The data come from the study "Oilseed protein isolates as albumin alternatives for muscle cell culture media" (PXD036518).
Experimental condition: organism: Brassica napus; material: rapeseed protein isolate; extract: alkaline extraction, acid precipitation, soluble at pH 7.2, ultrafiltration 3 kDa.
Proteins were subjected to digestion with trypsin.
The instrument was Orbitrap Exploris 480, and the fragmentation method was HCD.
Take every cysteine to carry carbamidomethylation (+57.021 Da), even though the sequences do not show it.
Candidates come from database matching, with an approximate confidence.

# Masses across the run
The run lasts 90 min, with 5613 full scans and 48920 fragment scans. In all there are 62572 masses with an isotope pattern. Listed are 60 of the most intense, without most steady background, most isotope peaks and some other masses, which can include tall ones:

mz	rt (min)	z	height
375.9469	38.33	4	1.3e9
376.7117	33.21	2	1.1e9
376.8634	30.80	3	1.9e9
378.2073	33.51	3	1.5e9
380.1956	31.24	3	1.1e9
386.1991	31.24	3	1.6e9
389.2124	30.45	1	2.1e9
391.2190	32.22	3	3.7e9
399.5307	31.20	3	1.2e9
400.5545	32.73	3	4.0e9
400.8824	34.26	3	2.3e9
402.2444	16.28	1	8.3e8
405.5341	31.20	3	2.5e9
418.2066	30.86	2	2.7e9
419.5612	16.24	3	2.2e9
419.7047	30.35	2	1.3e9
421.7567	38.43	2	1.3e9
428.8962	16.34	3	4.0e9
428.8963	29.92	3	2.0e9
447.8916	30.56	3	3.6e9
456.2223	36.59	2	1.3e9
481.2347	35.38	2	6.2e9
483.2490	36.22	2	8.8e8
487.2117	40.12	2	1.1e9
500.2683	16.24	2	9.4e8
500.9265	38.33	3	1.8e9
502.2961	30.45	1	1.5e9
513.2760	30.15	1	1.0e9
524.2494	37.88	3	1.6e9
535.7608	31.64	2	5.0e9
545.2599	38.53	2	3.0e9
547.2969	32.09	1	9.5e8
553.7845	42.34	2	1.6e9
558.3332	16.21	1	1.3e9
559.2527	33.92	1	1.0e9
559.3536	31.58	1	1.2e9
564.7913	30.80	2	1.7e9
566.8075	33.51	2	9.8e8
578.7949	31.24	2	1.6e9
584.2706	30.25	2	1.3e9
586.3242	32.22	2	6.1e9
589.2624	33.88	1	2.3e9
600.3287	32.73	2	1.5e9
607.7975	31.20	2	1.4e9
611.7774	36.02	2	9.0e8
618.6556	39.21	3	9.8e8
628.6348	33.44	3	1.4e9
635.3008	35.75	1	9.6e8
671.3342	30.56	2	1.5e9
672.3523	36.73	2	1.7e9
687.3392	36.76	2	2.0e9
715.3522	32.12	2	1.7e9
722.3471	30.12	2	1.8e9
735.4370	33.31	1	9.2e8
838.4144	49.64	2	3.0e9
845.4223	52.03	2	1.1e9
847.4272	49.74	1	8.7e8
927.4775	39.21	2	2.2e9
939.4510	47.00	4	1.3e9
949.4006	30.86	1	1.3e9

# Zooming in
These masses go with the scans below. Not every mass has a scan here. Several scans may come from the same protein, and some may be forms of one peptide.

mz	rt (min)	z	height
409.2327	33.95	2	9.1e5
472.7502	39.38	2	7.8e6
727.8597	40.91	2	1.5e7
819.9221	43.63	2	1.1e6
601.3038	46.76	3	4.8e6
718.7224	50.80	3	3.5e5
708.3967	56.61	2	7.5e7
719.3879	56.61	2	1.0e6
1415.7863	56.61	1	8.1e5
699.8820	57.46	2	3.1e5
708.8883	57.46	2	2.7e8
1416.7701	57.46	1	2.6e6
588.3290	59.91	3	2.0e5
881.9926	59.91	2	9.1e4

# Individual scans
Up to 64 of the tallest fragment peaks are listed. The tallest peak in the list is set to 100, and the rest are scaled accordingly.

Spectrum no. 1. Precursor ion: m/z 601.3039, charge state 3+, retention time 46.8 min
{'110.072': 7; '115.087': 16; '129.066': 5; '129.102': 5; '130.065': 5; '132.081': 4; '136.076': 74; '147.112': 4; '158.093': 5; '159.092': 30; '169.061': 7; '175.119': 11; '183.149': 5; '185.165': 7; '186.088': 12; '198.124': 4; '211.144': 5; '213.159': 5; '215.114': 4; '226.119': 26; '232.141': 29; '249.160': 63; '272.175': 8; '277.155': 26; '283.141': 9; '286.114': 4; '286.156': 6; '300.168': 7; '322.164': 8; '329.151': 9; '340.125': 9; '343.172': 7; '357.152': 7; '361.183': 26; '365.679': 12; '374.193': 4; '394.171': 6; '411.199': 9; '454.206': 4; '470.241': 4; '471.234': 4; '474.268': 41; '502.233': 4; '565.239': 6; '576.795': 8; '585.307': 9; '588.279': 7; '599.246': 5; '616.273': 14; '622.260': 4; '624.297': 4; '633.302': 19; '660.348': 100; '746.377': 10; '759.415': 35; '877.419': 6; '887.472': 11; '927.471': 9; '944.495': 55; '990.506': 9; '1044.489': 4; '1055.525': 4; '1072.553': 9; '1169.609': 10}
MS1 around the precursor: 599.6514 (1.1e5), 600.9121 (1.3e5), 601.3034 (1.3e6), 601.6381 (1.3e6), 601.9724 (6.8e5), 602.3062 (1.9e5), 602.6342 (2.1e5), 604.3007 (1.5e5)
Match: YLAGNNPQGQVWIEGR
Match confidence: almost certain, 99%
Ion assignments:
{'110.072': 7 = none; '115.087': 16 = none; '129.066': 5 = internal-AG; '129.102': 5 = none; '130.065': 5 = none; '132.081': 4 = none; '136.076': 74 = immonium Y; '147.112': 4 = none; '158.093': 5 = y(1)-NH3; '159.092': 30 = immonium W; '169.061': 7 = none; '175.119': 11 = y(1); '183.149': 5 = none; '185.165': 7 = none; '186.088': 12 = internal-QG; '198.124': 4 = internal-PQ-CO; '211.144': 5 = none; '213.159': 5 = none; '215.114': 4 = y(2)-NH3; '226.119': 26 = internal-PQ; '232.141': 29 = y(2); '249.160': 63 = a(2); '272.175': 8 = internal-WI-CO; '277.155': 26 = b(2); '283.141': 9 = internal-PQG; '286.114': 4 = internal-GNN; '286.156': 6 = internal-VW; '300.168': 7 = internal-WI; '322.164': 8 = y(5)-NH3++; '329.151': 9 = none; '340.125': 9 = none; '343.172': 7 = y(3)-H2O; '357.152': 7 = internal-AGNN; '361.183': 26 = y(3); '365.679': 12 = none; '374.193': 4 = none; '394.171': 6 = none; '411.199': 9 = internal-PQGQ; '454.206': 4 = internal-NNPQ; '470.241': 4 = none; '471.234': 4 = internal-GQVW; '474.268': 41 = y(4); '502.233': 4 = b(5)-NH3; '565.239': 6 = none; '576.795': 8 = y(10)-NH3++; '585.307': 9 = y(10)++; '588.279': 7 = none; '599.246': 5 = none; '616.273': 14 = b(6)-NH3; '622.260': 4 = none; '624.297': 4 = none; '633.302': 19 = b(6); '660.348': 100 = y(5); '746.377': 10 = none; '759.415': 35 = y(6); '877.419': 6 = none; '887.472': 11 = y(7); '927.471': 9 = y(8)-NH3; '944.495': 55 = y(8); '990.506': 9 = none; '1044.489': 4 = none; '1055.525': 4 = y(9)-NH3; '1072.553': 9 = y(9); '1169.609': 10 = y(10)}

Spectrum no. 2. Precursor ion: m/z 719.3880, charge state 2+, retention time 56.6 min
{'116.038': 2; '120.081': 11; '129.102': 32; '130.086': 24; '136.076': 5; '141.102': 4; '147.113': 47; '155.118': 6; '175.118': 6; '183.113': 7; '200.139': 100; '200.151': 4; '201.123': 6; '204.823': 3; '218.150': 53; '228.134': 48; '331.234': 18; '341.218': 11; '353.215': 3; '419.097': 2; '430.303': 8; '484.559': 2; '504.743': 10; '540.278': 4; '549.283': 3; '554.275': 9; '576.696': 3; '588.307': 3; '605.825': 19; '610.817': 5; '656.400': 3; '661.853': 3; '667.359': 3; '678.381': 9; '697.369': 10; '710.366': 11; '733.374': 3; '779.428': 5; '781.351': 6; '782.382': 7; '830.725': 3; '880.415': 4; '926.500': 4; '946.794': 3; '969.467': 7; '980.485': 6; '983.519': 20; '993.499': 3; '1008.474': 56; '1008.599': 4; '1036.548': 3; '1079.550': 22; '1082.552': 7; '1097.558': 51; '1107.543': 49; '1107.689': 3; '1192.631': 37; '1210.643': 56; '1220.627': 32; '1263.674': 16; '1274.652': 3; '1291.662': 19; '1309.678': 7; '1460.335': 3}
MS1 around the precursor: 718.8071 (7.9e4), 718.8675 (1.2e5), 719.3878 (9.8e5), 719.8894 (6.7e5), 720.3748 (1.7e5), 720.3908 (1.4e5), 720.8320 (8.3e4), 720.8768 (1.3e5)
Match: NILNGFTPEVLAK with a sodium ion in place of a proton (+21.982 Da) (unlocalised)
Match confidence: highly likely, 90%
Ion assignments:
{'116.038': 2 = none; '120.081': 11 = immonium F; '129.102': 32 = y(1)-H2O; '130.086': 24 = y(1)-NH3; '136.076': 5 = none; '141.102': 4 = none; '147.113': 47 = y(1); '155.118': 6 = none; '175.118': 6 = none; '183.113': 7 = none; '200.139': 100 = a(2); '200.151': 4 = none; '201.123': 6 = y(2)-NH3; '204.823': 3 = none; '218.150': 53 = y(2); '228.134': 48 = b(2); '331.234': 18 = y(3); '341.218': 11 = b(3); '353.215': 3 = none; '419.097': 2 = none; '430.303': 8 = y(4); '484.559': 2 = none; '504.743': 10 = none; '540.278': 4 = y(10)-H2O++; '549.283': 3 = y(10)++; '554.275': 9 = none; '576.696': 3 = none; '588.307': 3 = none; '605.825': 19 = y(11)++; '610.817': 5 = none; '656.400': 3 = none; '661.853': 3 = none; '667.359': 3 = none; '678.381': 9 = y(6); '697.369': 10 = none; '710.366': 11 = none; '733.374': 3 = none; '779.428': 5 = y(7); '781.351': 6 = none; '782.382': 7 = none; '830.725': 3 = none; '880.415': 4 = none; '926.500': 4 = y(8); '946.794': 3 = none; '969.467': 7 = none; '980.485': 6 = a(9); '983.519': 20 = y(9); '993.499': 3 = none; '1008.474': 56 = b(9); '1008.599': 4 = none; '1036.548': 3 = none; '1079.550': 22 = y(10)-H2O; '1082.552': 7 = none; '1097.558': 51 = y(10); '1107.543': 49 = b(10); '1107.689': 3 = none; '1192.631': 37 = y(11)-H2O; '1210.643': 56 = y(11); '1220.627': 32 = b(11); '1263.674': 16 = a(12); '1274.652': 3 = none; '1291.662': 19 = b(12); '1309.678': 7 = none; '1460.335': 3 = none}

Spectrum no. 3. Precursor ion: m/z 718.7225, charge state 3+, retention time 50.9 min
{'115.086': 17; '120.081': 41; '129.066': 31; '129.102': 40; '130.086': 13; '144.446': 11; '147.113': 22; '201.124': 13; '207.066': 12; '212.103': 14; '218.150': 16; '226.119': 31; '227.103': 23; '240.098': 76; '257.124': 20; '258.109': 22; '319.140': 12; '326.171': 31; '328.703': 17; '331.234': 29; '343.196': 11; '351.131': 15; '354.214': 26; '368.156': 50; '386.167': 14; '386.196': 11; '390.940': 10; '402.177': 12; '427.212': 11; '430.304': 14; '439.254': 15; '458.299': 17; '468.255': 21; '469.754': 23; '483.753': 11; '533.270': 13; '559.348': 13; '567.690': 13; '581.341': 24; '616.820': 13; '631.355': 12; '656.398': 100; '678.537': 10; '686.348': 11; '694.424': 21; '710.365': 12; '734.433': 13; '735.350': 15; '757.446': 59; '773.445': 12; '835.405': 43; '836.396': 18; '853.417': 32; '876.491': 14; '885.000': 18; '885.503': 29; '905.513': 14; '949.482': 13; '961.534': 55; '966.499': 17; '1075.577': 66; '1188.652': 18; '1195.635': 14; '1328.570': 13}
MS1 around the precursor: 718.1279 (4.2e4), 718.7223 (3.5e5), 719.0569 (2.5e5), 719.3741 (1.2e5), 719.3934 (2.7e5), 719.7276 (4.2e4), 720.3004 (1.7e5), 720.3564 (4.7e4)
Compared with scan 2, this peptide measures about 716.38 Da heavier. Recurring here: that scan's y(1), y(2), y(3) and y(4).
Match: EQQPQKNILNGFTPEVLAK
Match confidence: almost certain, 99%
Ion assignments:
{'115.086': 17 = none; '120.081': 41 = immonium F; '129.066': 31 = none; '129.102': 40 = y(1)-H2O; '130.086': 13 = y(1)-NH3; '144.446': 11 = none; '147.113': 22 = y(1); '201.124': 13 = y(2)-NH3; '207.066': 12 = none; '212.103': 14 = none; '218.150': 16 = y(2); '226.119': 31 = internal-QP; '227.103': 23 = internal-PE; '240.098': 76 = b(2)-H2O; '257.124': 20 = internal-QQ; '258.109': 22 = b(2); '319.140': 12 = internal-NGF; '326.171': 31 = internal-PEV; '328.703': 17 = y(6)++; '331.234': 29 = y(3); '343.196': 11 = none; '351.131': 15 = none; '354.214': 26 = internal-PQK; '368.156': 50 = b(3)-H2O; '386.167': 14 = b(3); '386.196': 11 = none; '390.940': 10 = none; '402.177': 12 = none; '427.212': 11 = b(7)++; '430.304': 14 = y(4); '439.254': 15 = internal-PEVL; '458.299': 17 = none; '468.255': 21 = internal-PQKN; '469.754': 23 = none; '483.753': 11 = b(8)++; '533.270': 13 = none; '559.348': 13 = y(5); '567.690': 13 = none; '581.341': 24 = internal-PQKNI; '616.820': 13 = b(11)-H2O++; '631.355': 12 = none; '656.398': 100 = y(6); '678.537': 10 = none; '686.348': 11 = none; '694.424': 21 = internal-PQKNIL; '710.365': 12 = none; '734.433': 13 = none; '735.350': 15 = none; '757.446': 59 = y(7); '773.445': 12 = none; '835.405': 43 = b(7)-H2O; '836.396': 18 = b(7)-NH3; '853.417': 32 = b(7); '876.491': 14 = y(16)-NH3++; '885.000': 18 = y(16)++; '885.503': 29 = y(16)++ M+1; '905.513': 14 = none; '949.482': 13 = b(8)-NH3; '961.534': 55 = y(9); '966.499': 17 = b(8); '1075.577': 66 = y(10); '1188.652': 18 = y(11); '1195.635': 14 = none; '1328.570': 13 = none}

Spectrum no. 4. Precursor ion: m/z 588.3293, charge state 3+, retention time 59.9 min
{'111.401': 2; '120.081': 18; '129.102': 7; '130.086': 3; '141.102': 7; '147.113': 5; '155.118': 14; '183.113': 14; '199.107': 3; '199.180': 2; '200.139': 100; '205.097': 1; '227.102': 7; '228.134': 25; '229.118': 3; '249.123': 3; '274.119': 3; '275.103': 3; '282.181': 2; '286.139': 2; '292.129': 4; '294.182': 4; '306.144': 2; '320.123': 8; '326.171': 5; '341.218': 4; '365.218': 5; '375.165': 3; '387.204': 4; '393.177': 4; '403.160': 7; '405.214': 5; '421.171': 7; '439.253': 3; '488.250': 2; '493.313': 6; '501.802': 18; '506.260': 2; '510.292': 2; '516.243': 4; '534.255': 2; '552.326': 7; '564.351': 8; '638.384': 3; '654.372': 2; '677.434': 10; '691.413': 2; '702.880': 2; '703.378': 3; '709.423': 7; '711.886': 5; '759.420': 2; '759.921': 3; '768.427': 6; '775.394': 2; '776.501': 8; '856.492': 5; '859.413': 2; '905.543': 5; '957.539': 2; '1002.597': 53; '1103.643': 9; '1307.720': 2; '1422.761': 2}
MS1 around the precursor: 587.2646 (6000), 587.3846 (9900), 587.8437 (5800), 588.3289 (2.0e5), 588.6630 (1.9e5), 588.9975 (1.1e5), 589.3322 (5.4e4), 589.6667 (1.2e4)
Compared with scan 2, this peptide measures about 325.20 Da heavier. Recurring here: scan 2's b(2), b(3) and y(1). Moved by the same mass, divided by the ion's charge: scan 2's y(10) to 1422.761 (y(13) here), y(10)++ to 711.886 (y(13)++ here), y(11)++ to 768.427 (y(14)++ here).
Match: NILN(deam)GFTPEVLAKAFK
Match confidence: highly likely, 90%
Ion assignments:
{'111.401': 2 = none; '120.081': 18 = immonium F; '129.102': 7 = y(1)-H2O; '130.086': 3 = y(1)-NH3; '141.102': 7 = none; '147.113': 5 = y(1); '155.118': 14 = none; '183.113': 14 = y(3)++; '199.107': 3 = internal-TP; '199.180': 2 = none; '200.139': 100 = a(2); '205.097': 1 = internal-GF; '227.102': 7 = internal-PE; '228.134': 25 = b(2); '229.118': 3 = internal-LN(deam); '249.123': 3 = internal-FT; '274.119': 3 = none; '275.103': 3 = none; '282.181': 2 = none; '286.139': 2 = internal-LN(deam)G; '292.129': 4 = none; '294.182': 4 = y(2); '306.144': 2 = internal-GFT; '320.123': 8 = internal-N(deam)GF; '326.171': 5 = internal-PEV; '341.218': 4 = b(3); '365.218': 5 = y(3); '375.165': 3 = none; '387.204': 4 = none; '393.177': 4 = none; '403.160': 7 = none; '405.214': 5 = none; '421.171': 7 = internal-N(deam)GFT; '439.253': 3 = internal-PEVL; '488.250': 2 = none; '493.313': 6 = y(4); '501.802': 18 = y(9)++; '506.260': 2 = none; '510.292': 2 = internal-PEVLA; '516.243': 4 = none; '534.255': 2 = none; '552.326': 7 = y(10)++; '564.351': 8 = y(5); '638.384': 3 = internal-PEVLAK; '654.372': 2 = y(12)++; '677.434': 10 = y(6); '691.413': 2 = none; '702.880': 2 = y(13)-H2O++; '703.378': 3 = y(13)-NH3++; '709.423': 7 = none; '711.886': 5 = y(13)++; '759.420': 2 = y(14)-H2O++; '759.921': 3 = y(14)-H2O++ M+1; '768.427': 6 = y(14)++; '775.394': 2 = none; '776.501': 8 = y(7); '856.492': 5 = none; '859.413': 2 = none; '905.543': 5 = y(8); '957.539': 2 = none; '1002.597': 53 = y(9); '1103.643': 9 = y(10); '1307.720': 2 = none; '1422.761': 2 = y(13)}

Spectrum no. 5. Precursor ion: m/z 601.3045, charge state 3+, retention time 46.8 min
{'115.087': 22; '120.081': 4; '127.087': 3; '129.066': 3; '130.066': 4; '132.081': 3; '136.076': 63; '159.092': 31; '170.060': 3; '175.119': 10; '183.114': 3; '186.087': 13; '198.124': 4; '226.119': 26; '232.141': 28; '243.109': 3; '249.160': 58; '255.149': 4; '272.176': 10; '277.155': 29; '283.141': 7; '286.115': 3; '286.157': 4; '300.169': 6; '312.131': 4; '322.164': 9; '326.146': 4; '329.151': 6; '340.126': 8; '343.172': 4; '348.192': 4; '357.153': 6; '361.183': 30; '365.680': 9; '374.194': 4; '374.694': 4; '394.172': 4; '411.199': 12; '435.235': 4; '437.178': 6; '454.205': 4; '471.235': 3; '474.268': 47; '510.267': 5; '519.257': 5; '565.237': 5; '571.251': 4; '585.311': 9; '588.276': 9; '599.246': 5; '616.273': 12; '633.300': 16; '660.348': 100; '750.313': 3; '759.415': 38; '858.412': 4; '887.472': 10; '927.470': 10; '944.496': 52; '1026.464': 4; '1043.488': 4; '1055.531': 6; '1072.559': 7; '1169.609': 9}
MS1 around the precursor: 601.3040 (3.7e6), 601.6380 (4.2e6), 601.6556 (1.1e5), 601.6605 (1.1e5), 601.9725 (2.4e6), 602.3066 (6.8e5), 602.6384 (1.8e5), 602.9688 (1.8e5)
The same precursor as scan 1 and at about the same time. Recurring here: scan 1's y(4), y(5), y(6), y(7), y(8), y(9), y(10) and y(10)++.
Match: YLAGNNPQGQVWIEGR
Match confidence: almost certain, 99%
Ion assignments:
{'115.087': 22 = none; '120.081': 4 = none; '127.087': 3 = none; '129.066': 3 = internal-AG; '130.066': 4 = none; '132.081': 3 = none; '136.076': 63 = immonium Y; '159.092': 31 = immonium W; '170.060': 3 = none; '175.119': 10 = y(1); '183.114': 3 = none; '186.087': 13 = internal-QG; '198.124': 4 = internal-PQ-CO; '226.119': 26 = internal-PQ; '232.141': 28 = y(2); '243.109': 3 = internal-AGN; '249.160': 58 = a(2); '255.149': 4 = none; '272.176': 10 = internal-WI-CO; '277.155': 29 = b(2); '283.141': 7 = internal-PQG; '286.115': 3 = internal-GNN; '286.157': 4 = internal-VW; '300.169': 6 = internal-WI; '312.131': 4 = none; '322.164': 9 = y(5)-NH3++; '326.146': 4 = internal-NNP; '329.151': 6 = none; '340.126': 8 = none; '343.172': 4 = y(3)-H2O; '348.192': 4 = b(3); '357.153': 6 = internal-AGNN; '361.183': 30 = y(3); '365.680': 9 = none; '374.194': 4 = none; '374.694': 4 = none; '394.172': 4 = none; '411.199': 12 = internal-PQGQ; '435.235': 4 = y(7)-H2O++; '437.178': 6 = none; '454.205': 4 = internal-NNPQ; '471.235': 3 = internal-GQVW; '474.268': 47 = y(4); '510.267': 5 = internal-PQGQV; '519.257': 5 = b(5); '565.237': 5 = none; '571.251': 4 = none; '585.311': 9 = y(10)++; '588.276': 9 = none; '599.246': 5 = none; '616.273': 12 = b(6)-NH3; '633.300': 16 = b(6); '660.348': 100 = y(5); '750.313': 3 = none; '759.415': 38 = y(6); '858.412': 4 = b(8); '887.472': 10 = y(7); '927.470': 10 = y(8)-NH3; '944.496': 52 = y(8); '1026.464': 4 = b(10)-NH3; '1043.488': 4 = b(10); '1055.531': 6 = y(9)-NH3; '1072.559': 7 = y(9); '1169.609': 9 = y(10)}

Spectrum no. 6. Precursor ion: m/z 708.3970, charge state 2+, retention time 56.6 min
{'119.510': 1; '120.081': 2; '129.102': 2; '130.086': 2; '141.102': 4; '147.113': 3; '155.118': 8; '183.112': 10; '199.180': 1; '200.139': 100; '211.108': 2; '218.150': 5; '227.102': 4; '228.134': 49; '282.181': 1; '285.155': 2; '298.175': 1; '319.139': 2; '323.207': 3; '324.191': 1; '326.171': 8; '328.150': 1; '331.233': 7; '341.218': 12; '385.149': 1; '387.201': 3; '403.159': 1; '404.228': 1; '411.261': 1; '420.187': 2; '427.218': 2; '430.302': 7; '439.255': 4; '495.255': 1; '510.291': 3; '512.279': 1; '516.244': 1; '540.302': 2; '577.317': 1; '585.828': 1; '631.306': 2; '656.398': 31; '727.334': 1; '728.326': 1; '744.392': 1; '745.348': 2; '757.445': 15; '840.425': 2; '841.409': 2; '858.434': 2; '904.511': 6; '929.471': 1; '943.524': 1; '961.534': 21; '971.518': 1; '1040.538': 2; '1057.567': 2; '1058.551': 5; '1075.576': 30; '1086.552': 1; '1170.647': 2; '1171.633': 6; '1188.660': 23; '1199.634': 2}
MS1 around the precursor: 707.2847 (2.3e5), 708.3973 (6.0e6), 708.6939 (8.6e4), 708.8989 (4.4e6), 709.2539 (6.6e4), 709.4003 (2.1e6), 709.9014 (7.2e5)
Against scan 2, the neutral mass is about 21.98 Da lighter. Shared peaks include that scan's b(2), b(3), y(1), y(2), y(3) and y(4). Shifted by that mass: that scan's y(6) to 656.398, y(7) to 757.445, y(8) to 904.511, y(9) to 961.534, y(10) to 1075.576.
Match: NILNGFTPEVLAK
Match confidence: almost certain, 99%
Ion assignments:
{'119.510': 1 = none; '120.081': 2 = immonium F; '129.102': 2 = y(1)-H2O; '130.086': 2 = y(1)-NH3; '141.102': 4 = none; '147.113': 3 = y(1); '155.118': 8 = none; '183.112': 10 = none; '199.180': 1 = none; '200.139': 100 = a(2); '211.108': 2 = b(2)-NH3; '218.150': 5 = y(2); '227.102': 4 = internal-PE; '228.134': 49 = b(2); '282.181': 1 = none; '285.155': 2 = internal-LNG; '298.175': 1 = none; '319.139': 2 = internal-NGF; '323.207': 3 = b(3)-H2O; '324.191': 1 = b(3)-NH3; '326.171': 8 = internal-PEV; '328.150': 1 = internal-TPE; '331.233': 7 = y(3); '341.218': 12 = b(3); '385.149': 1 = none; '387.201': 3 = none; '403.159': 1 = none; '404.228': 1 = none; '411.261': 1 = none; '420.187': 2 = internal-NGFT; '427.218': 2 = internal-TPEV; '430.302': 7 = y(4); '439.255': 4 = internal-PEVL; '495.255': 1 = b(5)-NH3; '510.291': 3 = internal-PEVLA; '512.279': 1 = b(5); '516.244': 1 = none; '540.302': 2 = none; '577.317': 1 = none; '585.828': 1 = y(11)-H2O++; '631.306': 2 = none; '656.398': 31 = y(6); '727.334': 1 = none; '728.326': 1 = none; '744.392': 1 = none; '745.348': 2 = none; '757.445': 15 = y(7); '840.425': 2 = b(8)-NH3; '841.409': 2 = none; '858.434': 2 = none; '904.511': 6 = y(8); '929.471': 1 = none; '943.524': 1 = y(9)-H2O; '961.534': 21 = y(9); '971.518': 1 = none; '1040.538': 2 = none; '1057.567': 2 = y(10)-H2O; '1058.551': 5 = y(10)-NH3; '1075.576': 30 = y(10); '1086.552': 1 = none; '1170.647': 2 = y(11)-H2O; '1171.633': 6 = y(11)-NH3; '1188.660': 23 = y(11); '1199.634': 2 = none}

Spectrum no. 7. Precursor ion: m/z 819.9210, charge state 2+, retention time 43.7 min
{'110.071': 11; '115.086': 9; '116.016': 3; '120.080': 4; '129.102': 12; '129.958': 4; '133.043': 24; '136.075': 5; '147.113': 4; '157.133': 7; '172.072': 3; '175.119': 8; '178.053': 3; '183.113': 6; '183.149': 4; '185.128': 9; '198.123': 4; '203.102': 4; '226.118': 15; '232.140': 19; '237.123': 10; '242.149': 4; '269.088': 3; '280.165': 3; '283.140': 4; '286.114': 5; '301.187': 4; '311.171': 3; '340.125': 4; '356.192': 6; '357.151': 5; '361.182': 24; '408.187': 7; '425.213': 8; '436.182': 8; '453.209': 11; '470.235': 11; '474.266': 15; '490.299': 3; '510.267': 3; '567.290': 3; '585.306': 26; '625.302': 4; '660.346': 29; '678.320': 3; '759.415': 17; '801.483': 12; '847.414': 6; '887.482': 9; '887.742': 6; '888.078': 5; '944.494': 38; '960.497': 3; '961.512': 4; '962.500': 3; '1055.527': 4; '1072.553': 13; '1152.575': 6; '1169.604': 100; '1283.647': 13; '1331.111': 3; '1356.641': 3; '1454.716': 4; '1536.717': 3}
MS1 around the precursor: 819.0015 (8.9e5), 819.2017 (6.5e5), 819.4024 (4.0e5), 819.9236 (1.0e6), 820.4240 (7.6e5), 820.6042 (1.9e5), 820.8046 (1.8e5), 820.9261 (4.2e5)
Compared with scan 1, the neutral mass is about 163.06 Da lighter. Recurring here: that scan's y(3), y(4), y(5), y(6), y(8), y(9), y(10) and y(10)++. Moved by the same mass: that scan's b(6) to 470.235 (b(5) here).
Match: LAGNNPQGQVWIEGR
Match confidence: almost certain, 99%
Ion assignments:
{'110.071': 11 = none; '115.086': 9 = none; '116.016': 3 = none; '120.080': 4 = none; '129.102': 12 = none; '129.958': 4 = none; '133.043': 24 = none; '136.075': 5 = none; '147.113': 4 = none; '157.133': 7 = a(2); '172.072': 3 = internal-GN; '175.119': 8 = y(1); '178.053': 3 = none; '183.113': 6 = none; '183.149': 4 = none; '185.128': 9 = b(2); '198.123': 4 = internal-PQ-CO; '203.102': 4 = none; '226.118': 15 = internal-PQ; '232.140': 19 = y(2); '237.123': 10 = none; '242.149': 4 = b(3); '269.088': 3 = none; '280.165': 3 = none; '283.140': 4 = internal-PQG; '286.114': 5 = internal-GNN; '301.187': 4 = none; '311.171': 3 = none; '340.125': 4 = none; '356.192': 6 = b(4); '357.151': 5 = internal-AGNN; '361.182': 24 = y(3); '408.187': 7 = none; '425.213': 8 = none; '436.182': 8 = none; '453.209': 11 = b(5)-NH3; '470.235': 11 = b(5); '474.266': 15 = y(4); '490.299': 3 = none; '510.267': 3 = internal-PQGQV; '567.290': 3 = b(6); '585.306': 26 = y(10)++; '625.302': 4 = none; '660.346': 29 = y(5); '678.320': 3 = b(7)-NH3; '759.415': 17 = y(6); '801.483': 12 = none; '847.414': 6 = none; '887.482': 9 = none; '887.742': 6 = none; '888.078': 5 = none; '944.494': 38 = y(8); '960.497': 3 = none; '961.512': 4 = none; '962.500': 3 = none; '1055.527': 4 = y(9)-NH3; '1072.553': 13 = y(9); '1152.575': 6 = y(10)-NH3; '1169.604': 100 = y(10); '1283.647': 13 = y(11); '1331.111': 3 = none; '1356.641': 3 = none; '1454.716': 4 = y(13); '1536.717': 3 = none}

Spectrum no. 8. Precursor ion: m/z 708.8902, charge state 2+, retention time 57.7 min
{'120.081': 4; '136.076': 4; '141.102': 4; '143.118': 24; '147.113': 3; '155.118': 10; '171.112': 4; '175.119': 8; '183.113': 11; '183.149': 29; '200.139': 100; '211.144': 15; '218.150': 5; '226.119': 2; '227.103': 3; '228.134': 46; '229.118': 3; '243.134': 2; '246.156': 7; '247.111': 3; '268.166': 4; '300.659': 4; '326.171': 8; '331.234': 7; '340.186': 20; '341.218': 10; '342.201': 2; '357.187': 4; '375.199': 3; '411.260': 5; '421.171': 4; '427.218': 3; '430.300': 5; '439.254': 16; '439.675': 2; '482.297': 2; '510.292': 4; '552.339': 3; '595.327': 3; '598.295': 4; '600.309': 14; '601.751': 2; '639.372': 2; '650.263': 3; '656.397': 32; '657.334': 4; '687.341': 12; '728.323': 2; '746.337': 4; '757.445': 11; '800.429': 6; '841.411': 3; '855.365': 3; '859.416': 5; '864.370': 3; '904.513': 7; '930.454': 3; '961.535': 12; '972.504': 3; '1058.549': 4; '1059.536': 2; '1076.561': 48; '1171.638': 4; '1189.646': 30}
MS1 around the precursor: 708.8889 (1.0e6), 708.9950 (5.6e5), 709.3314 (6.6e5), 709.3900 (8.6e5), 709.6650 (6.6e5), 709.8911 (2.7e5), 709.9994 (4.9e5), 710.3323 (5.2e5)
Relative to scan 6, the neutral mass is about 0.99 Da heavier. Shared peaks include scan 6's y(1), y(2), y(3), y(4), y(6), y(7), y(8) and y(9). Moved by the same mass: that scan's y(10) to 1076.561, y(11) to 1189.646.
Match: NILN(deam)GFTPEVLAK
Match confidence: almost certain, 99%
Ion assignments:
{'120.081': 4 = immonium F; '136.076': 4 = none; '141.102': 4 = none; '143.118': 24 = none; '147.113': 3 = y(1); '155.118': 10 = none; '171.112': 4 = none; '175.119': 8 = none; '183.113': 11 = none; '183.149': 29 = none; '200.139': 100 = a(2); '211.144': 15 = none; '218.150': 5 = y(2); '226.119': 2 = none; '227.103': 3 = internal-PE; '228.134': 46 = b(2); '229.118': 3 = internal-LN(deam); '243.134': 2 = none; '246.156': 7 = none; '247.111': 3 = none; '268.166': 4 = none; '300.659': 4 = none; '326.171': 8 = internal-PEV; '331.234': 7 = y(3); '340.186': 20 = none; '341.218': 10 = b(3); '342.201': 2 = internal-ILN(deam); '357.187': 4 = none; '375.199': 3 = none; '411.260': 5 = none; '421.171': 4 = internal-N(deam)GFT; '427.218': 3 = internal-TPEV; '430.300': 5 = y(4); '439.254': 16 = internal-PEVL; '439.675': 2 = none; '482.297': 2 = none; '510.292': 4 = internal-PEVLA; '552.339': 3 = none; '595.327': 3 = y(11)++; '598.295': 4 = none; '600.309': 14 = none; '601.751': 2 = none; '639.372': 2 = y(6)-NH3; '650.263': 3 = none; '656.397': 32 = y(6); '657.334': 4 = none; '687.341': 12 = none; '728.323': 2 = none; '746.337': 4 = none; '757.445': 11 = y(7); '800.429': 6 = none; '841.411': 3 = b(8)-NH3; '855.365': 3 = none; '859.416': 5 = none; '864.370': 3 = none; '904.513': 7 = y(8); '930.454': 3 = none; '961.535': 12 = y(9); '972.504': 3 = none; '1058.549': 4 = y(10)-H2O; '1059.536': 2 = y(10)-NH3; '1076.561': 48 = y(10); '1171.638': 4 = y(11)-H2O; '1189.646': 30 = y(11)}

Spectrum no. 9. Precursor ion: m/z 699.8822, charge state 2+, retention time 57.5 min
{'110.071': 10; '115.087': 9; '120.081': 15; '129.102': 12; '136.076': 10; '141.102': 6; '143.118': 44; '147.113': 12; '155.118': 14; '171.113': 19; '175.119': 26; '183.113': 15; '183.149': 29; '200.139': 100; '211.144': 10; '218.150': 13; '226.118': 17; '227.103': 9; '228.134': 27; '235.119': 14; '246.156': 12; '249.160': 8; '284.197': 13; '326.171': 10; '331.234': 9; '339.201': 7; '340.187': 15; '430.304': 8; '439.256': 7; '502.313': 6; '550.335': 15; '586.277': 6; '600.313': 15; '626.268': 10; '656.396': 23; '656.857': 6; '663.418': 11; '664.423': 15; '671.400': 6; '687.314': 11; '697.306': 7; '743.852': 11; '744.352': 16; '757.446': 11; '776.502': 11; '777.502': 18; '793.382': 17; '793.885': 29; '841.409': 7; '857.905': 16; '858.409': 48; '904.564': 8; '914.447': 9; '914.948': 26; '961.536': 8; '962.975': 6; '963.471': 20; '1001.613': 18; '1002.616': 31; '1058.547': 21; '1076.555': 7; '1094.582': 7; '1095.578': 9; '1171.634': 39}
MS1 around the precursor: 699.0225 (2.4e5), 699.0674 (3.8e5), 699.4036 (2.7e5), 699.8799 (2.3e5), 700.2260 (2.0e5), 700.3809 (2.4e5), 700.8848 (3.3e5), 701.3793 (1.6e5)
Against scan 6, this peptide measures about 17.03 Da lighter. Recurring here: scan 6's b(2), y(1), y(2), y(3), y(4), y(6), y(7) and y(9). Shifted by that mass: that scan's y(10) to 1058.547, y(11) to 1171.634.
Match: NILN(-nh3)GFTPEVLAK
Match confidence: more likely than not, 75%
Ion assignments:
{'110.071': 10 = none; '115.087': 9 = none; '120.081': 15 = immonium F; '129.102': 12 = y(1)-H2O; '136.076': 10 = none; '141.102': 6 = none; '143.118': 44 = none; '147.113': 12 = y(1); '155.118': 14 = none; '171.113': 19 = none; '175.119': 26 = none; '183.113': 15 = none; '183.149': 29 = none; '200.139': 100 = a(2); '211.144': 10 = none; '218.150': 13 = y(2); '226.118': 17 = none; '227.103': 9 = none; '228.134': 27 = b(2); '235.119': 14 = none; '246.156': 12 = none; '249.160': 8 = none; '284.197': 13 = internal-VLA; '326.171': 10 = internal-PEV; '331.234': 9 = y(3); '339.201': 7 = none; '340.187': 15 = none; '430.304': 8 = y(4); '439.256': 7 = internal-PEVL; '502.313': 6 = none; '550.335': 15 = none; '586.277': 6 = none; '600.313': 15 = none; '626.268': 10 = none; '656.396': 23 = y(6); '656.857': 6 = none; '663.418': 11 = none; '664.423': 15 = none; '671.400': 6 = none; '687.314': 11 = none; '697.306': 7 = none; '743.852': 11 = none; '744.352': 16 = none; '757.446': 11 = y(7); '776.502': 11 = none; '777.502': 18 = none; '793.382': 17 = none; '793.885': 29 = none; '841.409': 7 = none; '857.905': 16 = none; '858.409': 48 = none; '904.564': 8 = none; '914.447': 9 = none; '914.948': 26 = none; '961.536': 8 = y(9); '962.975': 6 = none; '963.471': 20 = none; '1001.613': 18 = none; '1002.616': 31 = none; '1058.547': 21 = y(10); '1076.555': 7 = none; '1094.582': 7 = none; '1095.578': 9 = none; '1171.634': 39 = y(11)}

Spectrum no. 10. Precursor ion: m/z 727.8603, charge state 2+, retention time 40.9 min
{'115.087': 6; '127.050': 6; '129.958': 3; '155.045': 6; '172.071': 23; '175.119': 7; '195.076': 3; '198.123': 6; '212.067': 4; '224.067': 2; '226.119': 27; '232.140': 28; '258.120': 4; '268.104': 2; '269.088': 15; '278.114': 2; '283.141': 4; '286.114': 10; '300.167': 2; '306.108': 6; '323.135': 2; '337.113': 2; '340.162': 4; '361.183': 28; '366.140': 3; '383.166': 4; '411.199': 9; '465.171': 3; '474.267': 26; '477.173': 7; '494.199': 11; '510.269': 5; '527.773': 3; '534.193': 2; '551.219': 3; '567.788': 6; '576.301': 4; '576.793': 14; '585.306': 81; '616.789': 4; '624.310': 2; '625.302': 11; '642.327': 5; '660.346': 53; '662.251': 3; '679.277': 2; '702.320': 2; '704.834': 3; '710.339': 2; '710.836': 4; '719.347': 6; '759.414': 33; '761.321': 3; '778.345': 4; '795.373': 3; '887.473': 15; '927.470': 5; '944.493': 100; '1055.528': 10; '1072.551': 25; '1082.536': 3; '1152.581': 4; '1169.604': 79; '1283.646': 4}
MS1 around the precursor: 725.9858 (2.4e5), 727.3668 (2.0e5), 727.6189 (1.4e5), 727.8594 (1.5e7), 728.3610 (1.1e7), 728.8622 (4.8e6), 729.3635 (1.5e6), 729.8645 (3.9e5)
Relative to scan 7, the neutral mass is about 184.12 Da lighter. Recurring here: that scan's y(4), y(5), y(6), y(8), y(9), y(10), y(10)++ and y(11). Moved by the same mass: scan 7's b(4) to 172.071 (b(2) here), b(5) to 286.114 (b(3) here), b(6) to 383.166 (b(4) here).
Match: GNNPQGQVWIEGR
Match confidence: almost certain, 99%
Ion assignments:
{'115.087': 6 = none; '127.050': 6 = none; '129.958': 3 = none; '155.045': 6 = b(2)-NH3; '172.071': 23 = b(2); '175.119': 7 = y(1); '195.076': 3 = none; '198.123': 6 = internal-PQ-CO; '212.067': 4 = none; '224.067': 2 = none; '226.119': 27 = internal-PQ; '232.140': 28 = y(2); '258.120': 4 = a(3); '268.104': 2 = b(3)-H2O; '269.088': 15 = b(3)-NH3; '278.114': 2 = none; '283.141': 4 = internal-PQG; '286.114': 10 = b(3); '300.167': 2 = none; '306.108': 6 = none; '323.135': 2 = none; '337.113': 2 = none; '340.162': 4 = internal-NPQ; '361.183': 28 = y(3); '366.140': 3 = b(4)-NH3; '383.166': 4 = b(4); '411.199': 9 = internal-PQGQ; '465.171': 3 = none; '474.267': 26 = y(4); '477.173': 7 = none; '494.199': 11 = b(5)-NH3; '510.269': 5 = internal-PQGQV; '527.773': 3 = y(9)-H2O++; '534.193': 2 = none; '551.219': 3 = b(6)-NH3; '567.788': 6 = none; '576.301': 4 = y(10)-H2O++; '576.793': 14 = y(10)-NH3++; '585.306': 81 = y(10)++; '616.789': 4 = none; '624.310': 2 = none; '625.302': 11 = none; '642.327': 5 = y(11)++; '660.346': 53 = y(5); '662.251': 3 = none; '679.277': 2 = b(7)-NH3; '702.320': 2 = none; '704.834': 3 = none; '710.339': 2 = none; '710.836': 4 = none; '719.347': 6 = p-NH3++; '759.414': 33 = y(6); '761.321': 3 = none; '778.345': 4 = b(8)-NH3; '795.373': 3 = b(8); '887.473': 15 = y(7); '927.470': 5 = y(8)-NH3; '944.493': 100 = y(8); '1055.528': 10 = y(9)-NH3; '1072.551': 25 = y(9); '1082.536': 3 = none; '1152.581': 4 = y(10)-NH3; '1169.604': 79 = y(10); '1283.646': 4 = y(11)}

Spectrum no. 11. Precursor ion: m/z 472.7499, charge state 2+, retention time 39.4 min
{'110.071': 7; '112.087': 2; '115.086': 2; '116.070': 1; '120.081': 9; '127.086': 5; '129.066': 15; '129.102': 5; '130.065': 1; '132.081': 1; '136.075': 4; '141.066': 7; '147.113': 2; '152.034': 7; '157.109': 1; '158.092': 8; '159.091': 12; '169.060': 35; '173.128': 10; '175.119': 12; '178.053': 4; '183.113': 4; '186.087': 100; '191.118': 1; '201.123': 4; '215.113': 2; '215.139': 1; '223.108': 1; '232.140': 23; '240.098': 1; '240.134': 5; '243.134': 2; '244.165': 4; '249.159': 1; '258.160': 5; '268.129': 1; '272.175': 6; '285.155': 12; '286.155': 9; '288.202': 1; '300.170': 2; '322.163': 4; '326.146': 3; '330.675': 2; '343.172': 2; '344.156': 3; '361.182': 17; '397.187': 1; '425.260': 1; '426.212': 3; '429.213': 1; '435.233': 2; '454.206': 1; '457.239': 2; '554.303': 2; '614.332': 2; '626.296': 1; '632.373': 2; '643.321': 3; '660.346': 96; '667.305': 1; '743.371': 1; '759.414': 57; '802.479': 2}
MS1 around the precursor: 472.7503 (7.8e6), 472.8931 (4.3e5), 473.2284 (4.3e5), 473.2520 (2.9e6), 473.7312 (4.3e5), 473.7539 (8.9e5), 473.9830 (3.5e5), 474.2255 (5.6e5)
Compared with scan 10, this peptide measures about 510.22 Da lighter. Recurring here: that scan's y(1), y(2), y(3), y(5) and y(6). Shifted by that mass: scan 10's b(8) to 285.155 (b(3) here).
Match: GQVWIEGR
Match confidence: almost certain, 99%
Ion assignments:
{'110.071': 7 = none; '112.087': 2 = immonium R-NH3; '115.086': 2 = none; '116.070': 1 = none; '120.081': 9 = none; '127.086': 5 = none; '129.066': 15 = none; '129.102': 5 = none; '130.065': 1 = none; '132.081': 1 = none; '136.075': 4 = none; '141.066': 7 = none; '147.113': 2 = none; '152.034': 7 = none; '157.109': 1 = y(1)-H2O; '158.092': 8 = a(2); '159.091': 12 = immonium W; '169.060': 35 = b(2)-NH3; '173.128': 10 = none; '175.119': 12 = y(1); '178.053': 4 = none; '183.113': 4 = none; '186.087': 100 = b(2); '191.118': 1 = none; '201.123': 4 = none; '215.113': 2 = y(2)-NH3; '215.139': 1 = internal-IE-CO; '223.108': 1 = none; '232.140': 23 = y(2); '240.098': 1 = none; '240.134': 5 = none; '243.134': 2 = internal-IE; '244.165': 4 = none; '249.159': 1 = none; '258.160': 5 = internal-VW-CO; '268.129': 1 = b(3)-NH3; '272.175': 6 = internal-WI-CO; '285.155': 12 = b(3); '286.155': 9 = internal-VW; '288.202': 1 = none; '300.170': 2 = internal-WI; '322.163': 4 = y(5)-NH3++; '326.146': 3 = none; '330.675': 2 = y(5)++; '343.172': 2 = y(3)-H2O; '344.156': 3 = y(3)-NH3; '361.182': 17 = y(3); '397.187': 1 = none; '425.260': 1 = none; '426.212': 3 = none; '429.213': 1 = internal-WIE; '435.233': 2 = y(7)-H2O++; '454.206': 1 = b(4)-NH3; '457.239': 2 = y(4)-NH3; '554.303': 2 = none; '614.332': 2 = none; '626.296': 1 = none; '632.373': 2 = none; '643.321': 3 = y(5)-NH3; '660.346': 96 = y(5); '667.305': 1 = none; '743.371': 1 = none; '759.414': 57 = y(6); '802.479': 2 = none}

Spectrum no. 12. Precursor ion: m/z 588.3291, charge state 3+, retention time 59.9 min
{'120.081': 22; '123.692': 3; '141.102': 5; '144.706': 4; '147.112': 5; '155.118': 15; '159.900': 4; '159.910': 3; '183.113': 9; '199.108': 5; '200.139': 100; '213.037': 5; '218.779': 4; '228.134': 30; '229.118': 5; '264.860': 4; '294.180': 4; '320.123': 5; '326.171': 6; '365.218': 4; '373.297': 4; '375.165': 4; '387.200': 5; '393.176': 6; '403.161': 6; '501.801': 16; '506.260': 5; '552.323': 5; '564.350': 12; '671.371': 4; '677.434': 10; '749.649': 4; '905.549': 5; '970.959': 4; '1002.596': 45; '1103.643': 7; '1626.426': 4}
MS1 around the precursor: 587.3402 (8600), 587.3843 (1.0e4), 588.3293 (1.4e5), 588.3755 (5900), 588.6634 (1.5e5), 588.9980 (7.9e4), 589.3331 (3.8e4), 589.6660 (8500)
The same precursor as scan 4 and at about the same time. Shared peaks include scan 4's y(3)++, y(5), y(6), y(8), y(9), y(9)++, y(10) and y(10)++.
Match: NILN(deam)GFTPEVLAKAFK
Match confidence: highly likely, 85%
Ion assignments:
{'120.081': 22 = immonium F; '123.692': 3 = none; '141.102': 5 = none; '144.706': 4 = none; '147.112': 5 = y(1); '155.118': 15 = none; '159.900': 4 = none; '159.910': 3 = none; '183.113': 9 = y(3)++; '199.108': 5 = internal-TP; '200.139': 100 = a(2); '213.037': 5 = none; '218.779': 4 = none; '228.134': 30 = b(2); '229.118': 5 = internal-LN(deam); '264.860': 4 = none; '294.180': 4 = y(2); '320.123': 5 = internal-N(deam)GF; '326.171': 6 = internal-PEV; '365.218': 4 = y(3); '373.297': 4 = none; '375.165': 4 = none; '387.200': 5 = none; '393.176': 6 = none; '403.161': 6 = none; '501.801': 16 = y(9)++; '506.260': 5 = none; '552.323': 5 = y(10)++; '564.350': 12 = y(5); '671.371': 4 = none; '677.434': 10 = y(6); '749.649': 4 = none; '905.549': 5 = y(8); '970.959': 4 = none; '1002.596': 45 = y(9); '1103.643': 7 = y(10); '1626.426': 4 = none}

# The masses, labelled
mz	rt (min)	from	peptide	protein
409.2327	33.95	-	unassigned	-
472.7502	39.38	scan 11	GQVWIEGR	CRUA (or a close relative)
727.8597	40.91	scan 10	GNNPQGQVWIEGR	CRUA (or a close relative)
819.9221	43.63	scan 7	LAGNNPQGQVWIEGR	CRUA (or a close relative)
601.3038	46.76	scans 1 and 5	YLAGNNPQGQVWIEGR	CRUA (or a close relative)
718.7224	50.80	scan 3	EQQPQKNILNGFTPEVLAK	CRUA (or a close relative)
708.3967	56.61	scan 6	NILNGFTPEVLAK	CRUA (or a close relative)
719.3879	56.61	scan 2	NILNGFTPEVLAK + a sodium ion in place of a proton (+21.982 Da) (site open)	CRUA (or a close relative)
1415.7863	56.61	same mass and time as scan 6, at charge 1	NILNGFTPEVLAK	CRUA (or a close relative)
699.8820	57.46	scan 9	NILN(-nh3)GFTPEVLAK (uncertain)	CRUA (or a close relative), if the peptide is right
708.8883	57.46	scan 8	NILN(deam)GFTPEVLAK	CRUA (or a close relative)
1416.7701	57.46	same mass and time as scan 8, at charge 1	NILN(deam)GFTPEVLAK	CRUA (or a close relative)
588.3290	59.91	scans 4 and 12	NILN(deam)GFTPEVLAKAFK	CRUA (or a close relative)
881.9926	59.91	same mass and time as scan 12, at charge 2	NILN(deam)GFTPEVLAKAFK	CRUA (or a close relative)

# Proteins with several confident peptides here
- Scans 1, 2, 3, 4, 5, 6, 7, 8, 10, 11 and 12: 7 peptides of Cruciferin (CRUA, P11090). These scans cover residues 218-255 of its 488 residues. Each could also come from a close relative. Scan 9 may belong here too.